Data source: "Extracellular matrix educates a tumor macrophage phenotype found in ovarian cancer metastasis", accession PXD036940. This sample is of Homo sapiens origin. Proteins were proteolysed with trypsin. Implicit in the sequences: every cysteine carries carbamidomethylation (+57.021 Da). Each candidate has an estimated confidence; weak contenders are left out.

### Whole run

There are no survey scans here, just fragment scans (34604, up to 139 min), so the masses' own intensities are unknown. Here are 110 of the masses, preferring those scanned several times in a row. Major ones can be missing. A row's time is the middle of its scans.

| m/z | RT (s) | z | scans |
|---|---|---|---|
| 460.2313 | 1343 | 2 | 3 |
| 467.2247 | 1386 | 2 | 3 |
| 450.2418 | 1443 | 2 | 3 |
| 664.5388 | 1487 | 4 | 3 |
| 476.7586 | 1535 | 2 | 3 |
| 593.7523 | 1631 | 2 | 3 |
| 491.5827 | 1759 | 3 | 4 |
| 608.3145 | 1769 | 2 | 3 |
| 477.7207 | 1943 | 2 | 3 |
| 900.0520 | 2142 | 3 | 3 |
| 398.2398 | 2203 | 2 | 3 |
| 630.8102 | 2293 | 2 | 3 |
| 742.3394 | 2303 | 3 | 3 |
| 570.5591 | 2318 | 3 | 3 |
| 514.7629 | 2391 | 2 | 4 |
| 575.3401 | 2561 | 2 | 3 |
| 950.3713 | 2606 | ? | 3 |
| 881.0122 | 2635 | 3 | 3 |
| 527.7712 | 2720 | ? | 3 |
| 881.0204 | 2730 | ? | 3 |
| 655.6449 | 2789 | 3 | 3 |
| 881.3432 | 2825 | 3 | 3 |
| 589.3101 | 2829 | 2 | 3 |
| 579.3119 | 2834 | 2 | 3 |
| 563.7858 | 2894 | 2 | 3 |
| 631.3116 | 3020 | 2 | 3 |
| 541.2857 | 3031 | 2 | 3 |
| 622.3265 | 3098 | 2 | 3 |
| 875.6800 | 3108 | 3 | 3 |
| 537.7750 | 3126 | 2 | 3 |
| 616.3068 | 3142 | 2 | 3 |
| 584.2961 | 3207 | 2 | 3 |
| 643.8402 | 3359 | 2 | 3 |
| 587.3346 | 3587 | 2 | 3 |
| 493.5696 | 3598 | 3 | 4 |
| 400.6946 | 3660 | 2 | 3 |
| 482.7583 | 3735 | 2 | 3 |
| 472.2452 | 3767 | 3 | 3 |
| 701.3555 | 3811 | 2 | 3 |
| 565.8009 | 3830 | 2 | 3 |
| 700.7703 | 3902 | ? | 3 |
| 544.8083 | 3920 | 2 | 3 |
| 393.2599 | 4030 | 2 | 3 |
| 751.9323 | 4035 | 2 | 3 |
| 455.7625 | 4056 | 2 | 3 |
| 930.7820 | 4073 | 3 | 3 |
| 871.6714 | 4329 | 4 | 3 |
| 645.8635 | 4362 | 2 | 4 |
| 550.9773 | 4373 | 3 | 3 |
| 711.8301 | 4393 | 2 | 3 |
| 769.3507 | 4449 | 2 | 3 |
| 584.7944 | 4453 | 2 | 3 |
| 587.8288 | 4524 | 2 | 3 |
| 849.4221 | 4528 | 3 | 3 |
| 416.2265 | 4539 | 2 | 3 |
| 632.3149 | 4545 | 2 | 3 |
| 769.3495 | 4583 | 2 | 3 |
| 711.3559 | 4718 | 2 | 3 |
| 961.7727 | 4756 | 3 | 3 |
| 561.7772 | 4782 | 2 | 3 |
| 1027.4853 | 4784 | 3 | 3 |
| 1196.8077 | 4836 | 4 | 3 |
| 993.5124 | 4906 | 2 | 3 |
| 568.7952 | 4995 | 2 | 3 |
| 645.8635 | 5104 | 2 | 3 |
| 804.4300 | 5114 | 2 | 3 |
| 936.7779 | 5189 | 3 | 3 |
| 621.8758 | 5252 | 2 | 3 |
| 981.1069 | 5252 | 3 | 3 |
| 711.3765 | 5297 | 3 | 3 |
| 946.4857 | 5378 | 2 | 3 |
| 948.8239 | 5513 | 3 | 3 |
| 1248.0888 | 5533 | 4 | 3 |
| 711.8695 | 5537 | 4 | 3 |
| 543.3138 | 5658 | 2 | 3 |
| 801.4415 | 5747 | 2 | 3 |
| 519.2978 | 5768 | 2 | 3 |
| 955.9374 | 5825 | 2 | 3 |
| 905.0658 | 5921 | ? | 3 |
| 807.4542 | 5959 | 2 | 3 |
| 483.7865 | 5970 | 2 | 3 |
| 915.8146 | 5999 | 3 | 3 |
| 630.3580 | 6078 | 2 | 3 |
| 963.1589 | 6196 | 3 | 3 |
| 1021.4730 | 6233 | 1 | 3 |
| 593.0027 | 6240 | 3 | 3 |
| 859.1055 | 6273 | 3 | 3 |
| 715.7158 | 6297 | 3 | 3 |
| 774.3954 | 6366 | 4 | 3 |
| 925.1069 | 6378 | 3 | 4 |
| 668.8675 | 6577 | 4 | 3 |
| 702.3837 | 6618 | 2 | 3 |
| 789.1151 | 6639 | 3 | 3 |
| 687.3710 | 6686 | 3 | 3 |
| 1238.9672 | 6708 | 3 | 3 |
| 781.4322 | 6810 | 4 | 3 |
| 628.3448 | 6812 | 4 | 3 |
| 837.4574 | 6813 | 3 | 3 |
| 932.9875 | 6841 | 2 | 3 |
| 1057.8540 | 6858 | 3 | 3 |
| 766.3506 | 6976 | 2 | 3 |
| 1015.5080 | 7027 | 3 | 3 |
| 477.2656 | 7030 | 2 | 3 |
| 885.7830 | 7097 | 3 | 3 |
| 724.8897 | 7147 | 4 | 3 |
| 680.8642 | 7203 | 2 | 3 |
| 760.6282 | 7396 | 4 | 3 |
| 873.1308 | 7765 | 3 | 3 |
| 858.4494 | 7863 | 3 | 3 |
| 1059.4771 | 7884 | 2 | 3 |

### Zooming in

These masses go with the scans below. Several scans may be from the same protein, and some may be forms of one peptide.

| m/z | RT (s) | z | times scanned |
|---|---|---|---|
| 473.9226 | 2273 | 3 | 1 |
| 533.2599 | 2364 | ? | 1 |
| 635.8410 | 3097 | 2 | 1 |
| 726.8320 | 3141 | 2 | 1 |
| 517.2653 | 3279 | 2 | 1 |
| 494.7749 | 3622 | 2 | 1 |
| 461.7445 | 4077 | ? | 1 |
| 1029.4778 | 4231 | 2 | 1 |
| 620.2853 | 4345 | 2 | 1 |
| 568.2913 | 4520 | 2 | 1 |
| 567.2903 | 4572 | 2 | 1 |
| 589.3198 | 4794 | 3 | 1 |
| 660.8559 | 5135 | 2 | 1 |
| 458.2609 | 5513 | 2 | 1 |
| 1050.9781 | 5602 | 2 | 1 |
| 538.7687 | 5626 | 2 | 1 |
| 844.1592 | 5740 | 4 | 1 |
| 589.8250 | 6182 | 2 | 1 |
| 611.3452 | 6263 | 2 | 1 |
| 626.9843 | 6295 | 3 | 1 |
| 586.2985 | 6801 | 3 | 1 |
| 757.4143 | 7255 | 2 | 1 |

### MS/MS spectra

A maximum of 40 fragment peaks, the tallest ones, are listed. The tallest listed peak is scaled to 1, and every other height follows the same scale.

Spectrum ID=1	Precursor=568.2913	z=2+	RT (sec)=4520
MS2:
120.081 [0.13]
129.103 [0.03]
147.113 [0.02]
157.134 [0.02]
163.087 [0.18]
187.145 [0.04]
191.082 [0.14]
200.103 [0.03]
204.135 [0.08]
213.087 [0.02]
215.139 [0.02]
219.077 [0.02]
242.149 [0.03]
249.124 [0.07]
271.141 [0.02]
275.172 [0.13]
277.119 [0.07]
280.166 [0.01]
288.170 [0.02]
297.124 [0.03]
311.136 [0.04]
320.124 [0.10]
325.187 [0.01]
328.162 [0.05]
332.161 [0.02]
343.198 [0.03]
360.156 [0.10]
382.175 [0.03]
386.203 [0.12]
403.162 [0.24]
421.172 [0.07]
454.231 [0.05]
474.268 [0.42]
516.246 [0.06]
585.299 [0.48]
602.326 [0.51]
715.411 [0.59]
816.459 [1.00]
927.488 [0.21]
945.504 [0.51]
Peak identities:
120.081  Imm-F
129.103  y_1-H2O
147.113  y_1
163.087  a_1
187.145  int TL-CO
191.082  b_1
200.103  int QA
204.135  y_2
215.139  int TL
242.149  int LQ
271.141  int AQA
275.172  y_3
320.124  b_2
325.187  int TLQ-H2O
328.162  int QAQ
343.198  int TLQ
386.203  y_4-NH3
403.162  b_3-H2O
421.172  b_3
474.268  y_5
516.246  b_4-H2O
585.299  y_6-NH3
602.326  y_6
715.411  y_7
816.459  y_8
927.488  y_9-H2O
945.504  y_9
Proposed sequence: (+43.01)-FETLQAQAGK [probable, 85%]

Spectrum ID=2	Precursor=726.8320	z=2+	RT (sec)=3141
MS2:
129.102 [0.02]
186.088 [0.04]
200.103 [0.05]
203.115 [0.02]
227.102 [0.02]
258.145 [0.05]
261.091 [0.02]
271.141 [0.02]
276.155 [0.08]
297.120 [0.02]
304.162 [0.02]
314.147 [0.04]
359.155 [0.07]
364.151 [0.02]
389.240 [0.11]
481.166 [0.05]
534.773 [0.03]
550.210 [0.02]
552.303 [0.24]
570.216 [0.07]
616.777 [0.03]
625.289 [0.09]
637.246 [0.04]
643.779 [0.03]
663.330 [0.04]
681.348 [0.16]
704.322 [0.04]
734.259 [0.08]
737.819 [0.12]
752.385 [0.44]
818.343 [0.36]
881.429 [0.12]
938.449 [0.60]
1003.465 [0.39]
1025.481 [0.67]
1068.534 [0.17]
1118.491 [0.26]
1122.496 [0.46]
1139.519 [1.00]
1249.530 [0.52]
Peak identities:
129.102  y_1-H2O
186.088  b_2
200.103  int AQ
258.145  y_2-H2O
276.155  y_2
297.120  b_3-NH3
314.147  b_3
364.151  int AEY
389.240  y_3
552.303  y_4
625.289  y_11-H2O++
663.330  y_5-H2O
681.348  y_5
752.385  y_6
881.429  y_7
938.449  y_8
1025.481  y_9
1122.496  y_10-NH3
1139.519  y_10
Proposed sequence: (+43.01)-AAQNSGEAEYIEK [favoured, 80%]

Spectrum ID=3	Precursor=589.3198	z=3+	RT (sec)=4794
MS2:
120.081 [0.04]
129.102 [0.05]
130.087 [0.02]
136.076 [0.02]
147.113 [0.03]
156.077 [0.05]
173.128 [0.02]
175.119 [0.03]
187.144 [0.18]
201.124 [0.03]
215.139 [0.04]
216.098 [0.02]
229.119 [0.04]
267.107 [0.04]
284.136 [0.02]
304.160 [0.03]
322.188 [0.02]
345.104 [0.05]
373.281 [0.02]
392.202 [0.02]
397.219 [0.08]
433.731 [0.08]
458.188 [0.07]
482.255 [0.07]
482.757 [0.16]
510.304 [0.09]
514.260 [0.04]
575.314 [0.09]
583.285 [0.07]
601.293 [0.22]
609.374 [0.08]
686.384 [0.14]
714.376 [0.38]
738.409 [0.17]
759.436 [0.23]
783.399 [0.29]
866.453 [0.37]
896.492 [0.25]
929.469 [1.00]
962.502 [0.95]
Peak identities:
156.077  y_1
173.128  int SL-CO
201.124  int SL
216.098  int SQ
229.119  int VE
267.107  y_2-NH3
284.136  y_2
392.202  b_7-H2O++
397.219  y_3
510.304  y_4
514.260  b_4
583.285  b_5-H2O
601.293  b_5
609.374  y_5
686.384  a_6
714.376  b_6
738.409  y_6
783.399  b_7-H2O
929.469  b_8
Proposed sequence: ERVESLSQVEVILQH [secure, 99%]

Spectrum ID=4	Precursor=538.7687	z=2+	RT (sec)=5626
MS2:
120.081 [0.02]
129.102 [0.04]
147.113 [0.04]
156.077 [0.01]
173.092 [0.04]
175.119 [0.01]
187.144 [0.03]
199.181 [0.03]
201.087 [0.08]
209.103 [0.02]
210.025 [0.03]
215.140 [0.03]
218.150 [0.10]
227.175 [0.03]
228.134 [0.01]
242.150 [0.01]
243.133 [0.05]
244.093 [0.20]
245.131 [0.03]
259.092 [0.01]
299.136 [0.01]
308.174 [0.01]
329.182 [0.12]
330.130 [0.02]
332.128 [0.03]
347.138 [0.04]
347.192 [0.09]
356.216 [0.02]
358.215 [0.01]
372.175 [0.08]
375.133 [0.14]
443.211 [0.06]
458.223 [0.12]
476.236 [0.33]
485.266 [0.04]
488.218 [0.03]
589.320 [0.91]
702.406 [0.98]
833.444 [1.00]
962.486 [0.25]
Peak identities:
129.102  y_1-H2O
147.113  y_1
173.092  int EA-CO
199.181  int LL-CO
201.087  int EA
215.140  int LE-CO
218.150  y_2
227.175  int LL
243.133  int LE
244.093  b_2
245.131  int ML
259.092  int EE
329.182  y_3-H2O
330.130  int EEA
347.138  a_3
347.192  y_3
356.216  int LLE
358.215  int MLL
372.175  int LEE
375.133  b_3
443.211  int LEEA
458.223  y_4-H2O
476.236  y_4
488.218  b_4
589.320  y_5
702.406  y_6
833.444  y_7
962.486  y_8
Proposed sequence: (+43.01)-AEMLLEEAK [probable, 85%]

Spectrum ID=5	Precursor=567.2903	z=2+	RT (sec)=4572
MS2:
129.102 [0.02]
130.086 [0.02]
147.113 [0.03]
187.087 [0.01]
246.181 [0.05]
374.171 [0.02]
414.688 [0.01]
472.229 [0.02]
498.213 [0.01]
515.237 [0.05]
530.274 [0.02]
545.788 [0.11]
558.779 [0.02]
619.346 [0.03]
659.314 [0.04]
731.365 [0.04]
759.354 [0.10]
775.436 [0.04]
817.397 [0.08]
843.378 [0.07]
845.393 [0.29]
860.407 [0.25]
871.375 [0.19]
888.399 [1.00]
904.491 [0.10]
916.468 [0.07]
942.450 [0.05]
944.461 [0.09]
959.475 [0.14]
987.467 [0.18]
Peak identities:
129.102  y_1-H2O
130.086  y_1-NH3
147.113  y_1
246.181  y_2
374.171  int PFE
498.213  b_3-NH3
515.237  b_3
530.274  int ERPF
558.779  precursor-NH3++
619.346  y_5
731.365  a_5
759.354  b_5
860.407  a_6
871.375  b_6-NH3
888.399  b_6
904.491  y_7
959.475  a_7
987.467  b_7
Proposed sequence: (+43.01)-WERPFEVK [probable, 90%]

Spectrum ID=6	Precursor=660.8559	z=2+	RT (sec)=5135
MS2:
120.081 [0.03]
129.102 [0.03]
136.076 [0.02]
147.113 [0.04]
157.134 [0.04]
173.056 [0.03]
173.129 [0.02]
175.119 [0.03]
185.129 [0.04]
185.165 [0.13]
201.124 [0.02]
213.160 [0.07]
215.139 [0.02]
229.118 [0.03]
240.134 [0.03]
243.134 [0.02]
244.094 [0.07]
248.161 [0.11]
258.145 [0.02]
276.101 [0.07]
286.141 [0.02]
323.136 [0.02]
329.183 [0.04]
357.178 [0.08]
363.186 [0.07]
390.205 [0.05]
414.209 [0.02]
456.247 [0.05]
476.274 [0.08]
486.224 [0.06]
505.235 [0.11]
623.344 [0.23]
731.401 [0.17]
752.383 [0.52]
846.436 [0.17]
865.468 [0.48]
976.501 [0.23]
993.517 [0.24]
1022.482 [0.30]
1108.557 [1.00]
Peak identities:
120.081  Imm-F
129.102  y_1-H2O
147.113  y_1
185.165  a_2
201.124  int LD-CO
213.160  b_2
215.139  int IE-CO
229.118  int LD
243.134  int IE
244.094  int DQ
248.161  y_2
357.178  int LDQ
363.186  y_3
390.205  int IEF
456.247  b_4
476.274  y_4
486.224  int DQIE
623.344  y_5
752.383  y_6
865.468  y_7
976.501  y_8-NH3
993.517  y_8
1108.557  y_9
Proposed sequence: VLDQIEFLDTK [secure, 99%]

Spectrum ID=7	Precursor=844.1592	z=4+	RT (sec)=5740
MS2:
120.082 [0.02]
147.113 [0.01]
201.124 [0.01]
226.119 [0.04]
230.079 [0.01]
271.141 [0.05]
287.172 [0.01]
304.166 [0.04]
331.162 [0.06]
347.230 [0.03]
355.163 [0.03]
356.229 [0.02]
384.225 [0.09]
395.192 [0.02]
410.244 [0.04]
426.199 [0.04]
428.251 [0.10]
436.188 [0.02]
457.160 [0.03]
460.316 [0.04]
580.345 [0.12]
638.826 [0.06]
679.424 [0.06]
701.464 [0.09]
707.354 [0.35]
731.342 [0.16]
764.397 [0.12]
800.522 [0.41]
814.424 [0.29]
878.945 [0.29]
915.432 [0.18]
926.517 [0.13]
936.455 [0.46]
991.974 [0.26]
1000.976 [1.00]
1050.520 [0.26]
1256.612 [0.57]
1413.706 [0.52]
Peak identities:
120.082  Imm-F
147.113  y_1
201.124  int SL
436.188  y_3
707.354  y_12++
731.342  y_6
814.424  y_14++
878.945  y_15++
915.432  y_8
926.517  b_9
936.455  y_16++
991.974  y_17-H2O++
1000.976  y_17++
1050.520  y_18++
1256.612  b_12-H2O
1413.706  y_12
Proposed sequence: FSLLGHASISCTVEN(+0.98)ETIGVWRPSPPTCEK [probable, 90%]

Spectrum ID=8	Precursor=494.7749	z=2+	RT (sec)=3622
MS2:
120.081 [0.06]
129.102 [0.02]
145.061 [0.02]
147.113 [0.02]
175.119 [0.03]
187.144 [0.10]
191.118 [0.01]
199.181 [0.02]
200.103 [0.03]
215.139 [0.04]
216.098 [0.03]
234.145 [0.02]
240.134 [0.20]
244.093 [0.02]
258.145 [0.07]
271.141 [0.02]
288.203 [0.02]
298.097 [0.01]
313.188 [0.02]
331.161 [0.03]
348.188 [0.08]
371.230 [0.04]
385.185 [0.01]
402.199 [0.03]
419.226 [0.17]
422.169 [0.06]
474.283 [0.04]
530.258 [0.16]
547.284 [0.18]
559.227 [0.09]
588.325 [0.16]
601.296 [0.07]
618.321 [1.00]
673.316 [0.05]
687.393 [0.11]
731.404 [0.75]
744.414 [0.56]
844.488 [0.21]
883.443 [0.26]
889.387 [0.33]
Peak identities:
129.102  y_1-H2O
145.061  b_1
147.113  y_1
200.103  int AQ
234.145  y_2
240.134  b_2-H2O
258.145  b_2
271.141  int AQA
313.188  int LAQ
331.161  y_3-NH3
348.188  y_3
371.230  b_3
385.185  int AQAN
402.199  y_4-NH3
419.226  y_4
530.258  y_5-NH3
547.284  y_5
601.296  y_6-NH3
618.321  y_6
731.404  y_7
844.488  y_8
Proposed sequence: (+43.01)-TLLAQANSK [probable, 90%]

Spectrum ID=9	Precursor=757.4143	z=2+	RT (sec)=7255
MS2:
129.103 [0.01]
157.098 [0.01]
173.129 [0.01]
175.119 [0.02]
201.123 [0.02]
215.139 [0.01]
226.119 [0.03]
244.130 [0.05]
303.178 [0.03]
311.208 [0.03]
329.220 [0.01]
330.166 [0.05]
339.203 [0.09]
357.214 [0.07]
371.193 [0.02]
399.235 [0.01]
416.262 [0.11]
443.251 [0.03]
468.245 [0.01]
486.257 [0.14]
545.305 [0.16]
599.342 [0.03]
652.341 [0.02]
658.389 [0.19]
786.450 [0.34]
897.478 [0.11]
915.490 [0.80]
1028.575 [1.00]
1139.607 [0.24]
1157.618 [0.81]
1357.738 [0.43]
Peak identities:
129.103  a_1
157.098  b_1
173.129  int SL-CO
175.119  y_1
201.123  int SL
226.119  b_2-H2O
244.130  b_2
303.178  y_2
329.220  a_3
330.166  int SLE
339.203  b_3-H2O
357.214  b_3
371.193  int IEQ
399.235  y_3-NH3
416.262  y_3
443.251  int SLEI
468.245  b_4-H2O
486.257  b_4
545.305  y_4
599.342  b_5
658.389  y_5
786.450  y_6
897.478  y_7-H2O
915.490  y_7
1028.575  y_8
1139.607  y_9-H2O
1157.618  y_9
1357.738  y_11
Proposed sequence: (+43.01)-LSLEIEQLELQR [probable, 85%]

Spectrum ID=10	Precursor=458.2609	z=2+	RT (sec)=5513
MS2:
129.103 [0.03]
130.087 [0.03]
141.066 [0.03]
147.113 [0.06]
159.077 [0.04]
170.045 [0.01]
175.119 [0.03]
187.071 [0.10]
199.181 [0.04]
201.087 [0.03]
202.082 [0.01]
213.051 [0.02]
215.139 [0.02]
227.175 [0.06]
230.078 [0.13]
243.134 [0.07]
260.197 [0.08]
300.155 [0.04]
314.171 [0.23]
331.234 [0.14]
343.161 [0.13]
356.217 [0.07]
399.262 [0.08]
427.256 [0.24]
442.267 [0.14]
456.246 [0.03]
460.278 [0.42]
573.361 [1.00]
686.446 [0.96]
Peak identities:
129.103  y_1-H2O
130.087  y_1-NH3
147.113  y_1
199.181  int LL-CO
201.087  int EA
202.082  a_2
215.139  int EL-CO
227.175  int LL
230.078  b_2
243.134  int EL
260.197  y_2
314.171  int LEA
331.234  y_3
343.161  b_3
356.217  int ELL
427.256  int LLEA
442.267  y_4-H2O
456.246  b_4
460.278  y_4
573.361  y_5
686.446  y_6
Proposed sequence: (+43.01)-GELLEAIK [favoured, 80%]

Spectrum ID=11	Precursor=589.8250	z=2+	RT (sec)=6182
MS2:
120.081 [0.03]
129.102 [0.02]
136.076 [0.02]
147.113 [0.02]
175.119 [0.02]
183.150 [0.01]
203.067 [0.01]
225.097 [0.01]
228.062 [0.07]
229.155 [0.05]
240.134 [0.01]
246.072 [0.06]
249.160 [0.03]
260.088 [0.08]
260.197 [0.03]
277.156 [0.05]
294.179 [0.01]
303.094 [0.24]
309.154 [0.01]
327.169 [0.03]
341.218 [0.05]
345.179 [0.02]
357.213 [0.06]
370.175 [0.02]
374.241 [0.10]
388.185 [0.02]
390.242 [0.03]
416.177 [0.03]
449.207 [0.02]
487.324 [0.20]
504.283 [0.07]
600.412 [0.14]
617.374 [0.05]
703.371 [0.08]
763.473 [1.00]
Peak identities:
129.102  y_1-H2O
136.076  Imm-Y
147.113  y_1
228.062  b_2-H2O
246.072  b_2
249.160  int IY-CO
260.197  y_2
277.156  int IY
303.094  b_3
341.218  int IIN
357.213  y_3-NH3
374.241  y_3
388.185  a_4
390.242  int IYI
416.177  b_4
449.207  int DGIY
487.324  y_4
504.283  int YIIN
600.412  y_5
763.473  y_6
Proposed sequence: (+43.01)-SDGIYIINLK [probable, 90%]

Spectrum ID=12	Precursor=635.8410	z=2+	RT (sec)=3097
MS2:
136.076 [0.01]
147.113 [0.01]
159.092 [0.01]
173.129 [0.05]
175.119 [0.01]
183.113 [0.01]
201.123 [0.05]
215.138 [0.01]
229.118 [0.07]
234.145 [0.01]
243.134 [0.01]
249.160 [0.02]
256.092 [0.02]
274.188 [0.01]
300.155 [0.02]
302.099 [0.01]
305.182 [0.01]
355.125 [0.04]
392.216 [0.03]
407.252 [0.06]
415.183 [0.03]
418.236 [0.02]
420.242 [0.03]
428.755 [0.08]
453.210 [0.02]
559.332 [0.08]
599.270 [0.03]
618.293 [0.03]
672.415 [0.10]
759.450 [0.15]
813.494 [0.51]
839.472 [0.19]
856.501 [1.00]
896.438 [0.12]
Peak identities:
175.119  y_1
201.123  a_2
215.138  int LQ(+0.98)-CO
229.118  b_2
243.134  int LQ(+0.98)
274.188  y_2
300.155  b_3
302.099  int DAD
415.183  b_4
420.242  y_7-NH3++
428.755  y_7++
559.332  y_4
599.270  b_6
672.415  y_5
759.450  y_6
839.472  y_7-NH3
856.501  y_7
Proposed sequence: LDADPSLQ(+0.98)RVR [favoured, 70%]; else LDADPSLQR(+0.98)VR [outside chance, 30%]
The doubt is over which residue is modified.

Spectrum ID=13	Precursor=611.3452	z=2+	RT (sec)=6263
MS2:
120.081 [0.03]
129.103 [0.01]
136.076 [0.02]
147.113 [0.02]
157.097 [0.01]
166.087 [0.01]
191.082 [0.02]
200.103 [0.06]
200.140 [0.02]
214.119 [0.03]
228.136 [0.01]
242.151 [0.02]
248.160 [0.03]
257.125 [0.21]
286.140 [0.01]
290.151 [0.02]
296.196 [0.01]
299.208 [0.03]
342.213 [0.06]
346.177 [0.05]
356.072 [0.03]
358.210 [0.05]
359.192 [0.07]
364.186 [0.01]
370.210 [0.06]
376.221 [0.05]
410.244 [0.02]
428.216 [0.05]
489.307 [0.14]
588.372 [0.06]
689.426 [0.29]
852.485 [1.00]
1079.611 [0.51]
Peak identities:
129.103  y_1-H2O
136.076  Imm-Y
147.113  y_1
200.103  b_2
228.136  int GGI
242.151  int LQ
248.160  y_2
257.125  b_3
342.213  a_4
346.177  int YTV-H2O
358.210  y_3-H2O
359.192  y_3-NH3
364.186  int YTV
370.210  b_4
376.221  y_3
489.307  y_4
588.372  y_5
689.426  y_6
852.485  y_7
1079.611  y_10
Proposed sequence: (+43.01)-VGGIYTVLQTK [uncertain, 45%]; else (+43.01)-VGGIYTVIQTK [uncertain, 45%]
I/L variants: identical fragment masses.

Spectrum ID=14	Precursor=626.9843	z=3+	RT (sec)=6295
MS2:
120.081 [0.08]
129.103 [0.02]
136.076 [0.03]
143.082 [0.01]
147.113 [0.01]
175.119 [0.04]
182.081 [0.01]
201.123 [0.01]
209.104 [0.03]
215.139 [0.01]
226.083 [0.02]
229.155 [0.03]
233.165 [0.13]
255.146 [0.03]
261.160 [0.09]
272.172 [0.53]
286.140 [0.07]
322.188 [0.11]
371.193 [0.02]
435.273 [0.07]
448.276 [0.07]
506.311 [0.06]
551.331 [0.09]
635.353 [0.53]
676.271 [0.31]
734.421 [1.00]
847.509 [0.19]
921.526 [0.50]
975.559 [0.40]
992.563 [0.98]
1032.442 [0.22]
Peak identities:
175.119  y_1
209.104  b_2
255.146  y_2-NH3
272.172  y_2
322.188  b_3
435.273  b_4
506.311  b_5
635.353  b_6
676.271  y_5
734.421  b_7
847.509  b_8
1032.442  y_8
Proposed sequence: AHLLAEVIENLECDPR [secure, 99%]

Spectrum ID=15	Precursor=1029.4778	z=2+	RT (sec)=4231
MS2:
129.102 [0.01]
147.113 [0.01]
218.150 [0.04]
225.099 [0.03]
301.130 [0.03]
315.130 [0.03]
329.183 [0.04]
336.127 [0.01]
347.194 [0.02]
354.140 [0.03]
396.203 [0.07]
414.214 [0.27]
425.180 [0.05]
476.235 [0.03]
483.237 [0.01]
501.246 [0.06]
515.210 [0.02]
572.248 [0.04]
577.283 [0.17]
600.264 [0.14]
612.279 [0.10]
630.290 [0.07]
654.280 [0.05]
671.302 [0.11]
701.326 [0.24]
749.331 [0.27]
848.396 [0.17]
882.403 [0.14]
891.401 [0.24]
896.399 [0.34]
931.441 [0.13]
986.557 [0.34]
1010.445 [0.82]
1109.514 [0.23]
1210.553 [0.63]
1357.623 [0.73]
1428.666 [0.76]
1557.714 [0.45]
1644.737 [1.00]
Peak identities:
129.102  y_1-H2O
147.113  y_1
218.150  y_2
225.099  int HS
301.130  int YH
329.183  y_3-H2O
347.194  y_3
354.140  int HSE
396.203  b_3-H2O
414.214  b_3
425.180  int HSEA
476.235  y_4
483.237  b_4-H2O
501.246  b_4
577.283  y_5
612.279  b_5-H2O
630.290  b_5
701.326  b_6
749.331  y_7
848.396  b_7
882.403  y_16-H2O++
891.401  y_16++
896.399  y_8
931.441  b_8-H2O
1010.445  y_9
1109.514  y_10
1210.553  y_11
1357.623  y_12
1428.666  y_13
1557.714  y_14
1644.737  y_15
Proposed sequence: LYHSEAFTVNFGDTEEAK [secure, 99%]

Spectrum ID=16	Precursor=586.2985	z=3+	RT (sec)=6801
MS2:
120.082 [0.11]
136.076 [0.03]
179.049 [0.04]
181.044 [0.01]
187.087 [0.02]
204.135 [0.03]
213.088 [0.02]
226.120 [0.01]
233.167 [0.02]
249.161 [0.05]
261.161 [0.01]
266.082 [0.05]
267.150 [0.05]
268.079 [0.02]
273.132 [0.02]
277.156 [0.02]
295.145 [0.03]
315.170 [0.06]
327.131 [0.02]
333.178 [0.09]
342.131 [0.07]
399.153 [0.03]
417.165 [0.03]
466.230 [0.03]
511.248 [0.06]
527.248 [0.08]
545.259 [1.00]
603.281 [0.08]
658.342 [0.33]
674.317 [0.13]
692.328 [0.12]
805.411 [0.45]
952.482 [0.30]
Peak identities:
120.082  Imm-F
136.076  Imm-Y
204.135  y_2
213.088  int PD
233.167  int IF-CO
249.161  a_2
261.161  int IF
267.150  int FF-CO
273.132  y_5++
277.156  b_2
295.145  int FF
315.170  y_3-H2O
333.178  y_3
342.131  int PDE
399.153  int PDEG
527.248  y_5-H2O
545.259  y_5
603.281  b_6-H2O
658.342  y_6
674.317  b_7-H2O
692.328  b_7
805.411  b_8
952.482  b_9
Proposed sequence: YLGN(+0.98)ATAIFFLPDEGK [probable, 90%]

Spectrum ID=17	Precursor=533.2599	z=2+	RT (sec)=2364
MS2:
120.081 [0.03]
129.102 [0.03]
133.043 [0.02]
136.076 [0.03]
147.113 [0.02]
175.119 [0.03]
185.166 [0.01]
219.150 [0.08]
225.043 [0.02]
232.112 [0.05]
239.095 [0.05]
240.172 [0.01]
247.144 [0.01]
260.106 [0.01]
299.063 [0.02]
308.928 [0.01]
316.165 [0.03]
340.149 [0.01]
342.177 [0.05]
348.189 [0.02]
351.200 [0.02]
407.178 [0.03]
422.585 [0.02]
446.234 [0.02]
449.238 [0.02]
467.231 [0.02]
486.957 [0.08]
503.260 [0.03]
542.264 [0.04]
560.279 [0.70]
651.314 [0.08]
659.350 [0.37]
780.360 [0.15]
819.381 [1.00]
Peak identities:
120.081  Imm-F
133.043  Imm-C(cam)
175.119  y_1
219.150  a_2
232.112  int VC-CO
247.144  b_2
260.106  int VC
342.177  y_3-NH3
407.178  b_3
446.234  y_4
503.260  y_5
542.264  y_6-H2O
560.279  y_6
659.350  y_7
819.381  y_8
Proposed sequence: FVCVGGSPSR [secure, 99%]

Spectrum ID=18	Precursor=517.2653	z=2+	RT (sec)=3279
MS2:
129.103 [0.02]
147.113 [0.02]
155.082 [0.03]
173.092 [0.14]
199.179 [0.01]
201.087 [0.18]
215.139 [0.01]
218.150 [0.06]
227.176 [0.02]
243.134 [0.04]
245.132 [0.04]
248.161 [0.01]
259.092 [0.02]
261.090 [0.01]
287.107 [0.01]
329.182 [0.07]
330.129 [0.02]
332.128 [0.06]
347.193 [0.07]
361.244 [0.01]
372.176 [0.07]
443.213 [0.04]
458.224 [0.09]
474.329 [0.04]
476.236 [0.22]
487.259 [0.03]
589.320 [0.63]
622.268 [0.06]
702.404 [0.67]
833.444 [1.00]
Relative to scan 4, this peptide measures about 43.01 Da lighter. Shared peaks include scan 4's y_1, y_2, y_3, y_4, y_5, y_6 and y_7. Shifted by that mass: that scan's b_2 to 201.087, b_3 to 332.128.
Peak identities:
129.103  y_1-H2O
147.113  y_1
173.092  a_2
199.179  int LL-CO
201.087  b_2
215.139  int LE-CO
218.150  y_2
227.176  int LL
243.134  int LE
245.132  int ML
259.092  int EE
261.090  int EM
329.182  y_3-H2O
330.129  int EEA
332.128  b_3
347.193  y_3
372.176  int LEE
443.213  int LEEA
458.224  y_4-H2O
476.236  y_4
487.259  int EMLL
589.320  y_5
702.404  y_6
833.444  y_7
Proposed sequence: AEMLLEEAK [secure, 99%]

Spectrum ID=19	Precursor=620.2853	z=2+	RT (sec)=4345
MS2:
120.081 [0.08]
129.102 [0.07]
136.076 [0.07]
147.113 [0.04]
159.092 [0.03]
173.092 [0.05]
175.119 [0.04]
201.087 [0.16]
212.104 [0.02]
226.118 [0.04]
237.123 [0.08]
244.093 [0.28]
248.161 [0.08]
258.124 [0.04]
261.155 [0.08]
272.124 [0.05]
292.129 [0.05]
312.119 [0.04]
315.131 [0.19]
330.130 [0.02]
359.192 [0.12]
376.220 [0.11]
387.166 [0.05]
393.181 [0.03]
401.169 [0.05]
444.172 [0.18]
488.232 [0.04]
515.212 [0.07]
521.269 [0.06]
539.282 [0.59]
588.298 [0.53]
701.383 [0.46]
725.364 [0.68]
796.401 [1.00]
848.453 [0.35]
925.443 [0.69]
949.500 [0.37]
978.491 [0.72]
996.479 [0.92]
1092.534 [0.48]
Peak identities:
129.102  y_1-H2O
136.076  Imm-Y
147.113  y_1
159.092  Imm-W
173.092  int EA-CO
201.087  int EA
244.093  b_2
248.161  y_2
258.124  int AW
272.124  int AEA
292.129  int YQ
312.119  int EAE-H2O
315.131  b_3
330.130  int EAE
359.192  y_3-NH3
376.220  y_3
387.166  int EAW
393.181  int YQT
401.169  int EAEA
444.172  b_4
515.212  b_5
521.269  y_4-H2O
539.282  y_4
725.364  y_5
796.401  y_6
925.443  y_7
996.479  y_8
Proposed sequence: (+43.01)-AEAEAWYQTK [probable, 85%]

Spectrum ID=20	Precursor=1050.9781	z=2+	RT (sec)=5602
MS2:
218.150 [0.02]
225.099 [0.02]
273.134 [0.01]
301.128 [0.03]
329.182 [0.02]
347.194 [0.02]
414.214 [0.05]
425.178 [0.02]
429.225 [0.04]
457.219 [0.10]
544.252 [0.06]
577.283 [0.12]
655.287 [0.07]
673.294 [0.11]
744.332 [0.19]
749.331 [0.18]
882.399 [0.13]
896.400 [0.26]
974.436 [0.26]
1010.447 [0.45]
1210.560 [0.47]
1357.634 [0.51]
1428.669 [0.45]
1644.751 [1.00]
Against scan 15, the neutral mass is about 43.00 Da heavier. Shared peaks include that scan's y_5, y_7, y_8, y_9, y_11, y_12, y_13 and y_15. Shifted by that mass: that scan's b_3 to 457.219, b_4 to 544.252, b_5 to 673.294, b_6 to 744.332.
Peak identities:
218.150  y_2
225.099  int HS
273.134  int YH-CO
301.128  int YH
329.182  y_3-H2O
347.194  y_3
425.178  int HSEA
429.225  a_3
457.219  b_3
544.252  b_4
577.283  y_5
655.287  b_5-H2O
673.294  b_5
744.332  b_6
749.331  y_7
882.399  y_16-H2O++
896.400  y_8
974.436  b_8-H2O
1010.447  y_9
1210.560  y_11
1357.634  y_12
1428.669  y_13
1644.751  y_15
Proposed sequence: (+43.01)-LYHSEAFTVNFGDTEEAK [probable, 85%]

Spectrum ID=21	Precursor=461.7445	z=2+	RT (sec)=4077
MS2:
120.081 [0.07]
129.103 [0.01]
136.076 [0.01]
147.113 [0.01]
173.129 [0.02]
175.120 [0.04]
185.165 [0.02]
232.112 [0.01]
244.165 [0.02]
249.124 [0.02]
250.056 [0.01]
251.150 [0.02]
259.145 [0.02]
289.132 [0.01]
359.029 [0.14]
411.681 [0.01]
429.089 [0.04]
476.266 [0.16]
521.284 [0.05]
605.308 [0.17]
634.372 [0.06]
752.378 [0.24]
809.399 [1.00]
Peak identities:
120.081  Imm-F
175.120  y_1
289.132  y_2-NH3
476.266  y_4
605.308  y_5
752.378  y_6
809.399  y_7
Proposed sequence: IGFEAVMR [uncertain, 60%]; else IGFDAIMR [outside chance, 35%]
Another sequence also explains some of the peaks.

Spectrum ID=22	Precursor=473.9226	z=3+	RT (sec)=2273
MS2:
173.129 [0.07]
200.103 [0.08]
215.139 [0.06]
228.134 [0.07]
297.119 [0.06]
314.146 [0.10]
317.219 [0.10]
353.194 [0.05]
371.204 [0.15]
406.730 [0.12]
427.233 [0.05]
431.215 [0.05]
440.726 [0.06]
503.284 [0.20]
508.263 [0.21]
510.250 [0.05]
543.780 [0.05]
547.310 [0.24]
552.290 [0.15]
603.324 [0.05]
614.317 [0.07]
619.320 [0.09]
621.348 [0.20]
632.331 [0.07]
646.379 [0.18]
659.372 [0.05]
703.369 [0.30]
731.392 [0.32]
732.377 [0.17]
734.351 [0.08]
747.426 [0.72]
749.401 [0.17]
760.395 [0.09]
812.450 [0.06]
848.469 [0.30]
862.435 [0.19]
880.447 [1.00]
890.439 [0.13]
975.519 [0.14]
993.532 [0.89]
Peak identities:
200.103  int AQ
228.134  b_2
314.146  int NAQ
353.194  y_3-H2O
371.204  y_3
427.233  b_4
440.726  y_7++
508.263  y_4
510.250  int MQLH
552.290  y_9-H2O++
621.348  y_5
731.392  y_6-H2O
732.377  y_6-NH3
749.401  y_6
862.435  y_7-H2O
880.447  y_7
975.519  y_8-H2O
993.532  y_8
Proposed sequence: INAQIMQLHHSK [secure, 99%]

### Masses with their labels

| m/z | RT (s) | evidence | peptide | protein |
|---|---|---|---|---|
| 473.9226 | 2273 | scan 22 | INAQIMQLHHSK | SOD2 |
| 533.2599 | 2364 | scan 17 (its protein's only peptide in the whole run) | FVCVGGSPSR | UPP1 (rests on one peptide) |
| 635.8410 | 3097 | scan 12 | LDADPSLQ(+0.98)RVR (site uncertain) | KRT7 (or a close relative) |
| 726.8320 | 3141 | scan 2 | (+43.01)-AAQNSGEAEYIEK (uncertain) | LAMB1, if the peptide is right |
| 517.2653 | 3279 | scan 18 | AEMLLEEAK | LAMB1 |
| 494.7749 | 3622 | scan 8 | (+43.01)-TLLAQANSK | LAMB1 |
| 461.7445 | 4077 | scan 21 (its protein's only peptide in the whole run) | IGFEAVMR (uncertain) | SEC24A (or a close relative), if the peptide is right (rests on one peptide) |
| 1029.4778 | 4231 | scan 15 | LYHSEAFTVNFGDTEEAK | SERPINA1 |
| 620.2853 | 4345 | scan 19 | (+43.01)-AEAEAWYQTK | KRT7 (or a close relative) |
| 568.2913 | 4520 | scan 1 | (+43.01)-FETLQAQAGK | KRT7 (or a close relative) |
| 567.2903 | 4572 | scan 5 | (+43.01)-WERPFEVK | SERPINA1 |
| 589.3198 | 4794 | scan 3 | ERVESLSQVEVILQH | LAMB1 |
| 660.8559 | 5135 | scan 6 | VLDQIEFLDTK | IFIT1 |
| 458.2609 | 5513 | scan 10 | (+43.01)-GELLEAIK (uncertain) | SOD2, if the peptide is right |
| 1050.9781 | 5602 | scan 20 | (+43.01)-LYHSEAFTVNFGDTEEAK | SERPINA1 |
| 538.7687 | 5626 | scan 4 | (+43.01)-AEMLLEEAK | LAMB1 |
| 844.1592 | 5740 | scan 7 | FSLLGHASISCTVEN(+0.98)ETIGVWRPSPPTCEK | C4BPA |
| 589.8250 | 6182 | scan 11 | (+43.01)-SDGIYIINLK | RPSA (or a close relative) |
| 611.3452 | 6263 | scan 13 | (+43.01)-VGGIYTVLQTK (I or L uncertain) | GYS1 (or a close relative) |
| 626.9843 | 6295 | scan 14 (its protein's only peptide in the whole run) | AHLLAEVIENLECDPR | DCPS (rests on one peptide) |
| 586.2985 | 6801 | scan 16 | YLGN(+0.98)ATAIFFLPDEGK | SERPINA1 |
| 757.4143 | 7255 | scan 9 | (+43.01)-LSLEIEQLELQR | C4BPA |

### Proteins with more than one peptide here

- Scans 1, 12 and 19: 3 peptides of Keratin, type II cytoskeletal 7 (KRT7, P08729). These scans cover residues 78-88 and 277-296 of its 469 residues. 1 of the peptides could also come from a close relative.
- Scans 3, 4, 8 and 18: 3 peptides of Laminin subunit beta-1 (LAMB1, P07942). These scans cover residues 1549-1563, 1571-1579 and 1728-1736 of its 1786 residues. Scan 2 may belong here too.
- Scans 5, 15, 16 and 20: 3 peptides of Alpha-1-antitrypsin (SERPINA1, P01009). These scans cover residues 161-178, 218-225 and 268-283 of its 418 residues.
- Scans 7 and 9: 2 peptides of C4b-binding protein alpha chain (C4BPA, P04003). These scans cover residues 207-236 and 574-585 of its 597 residues.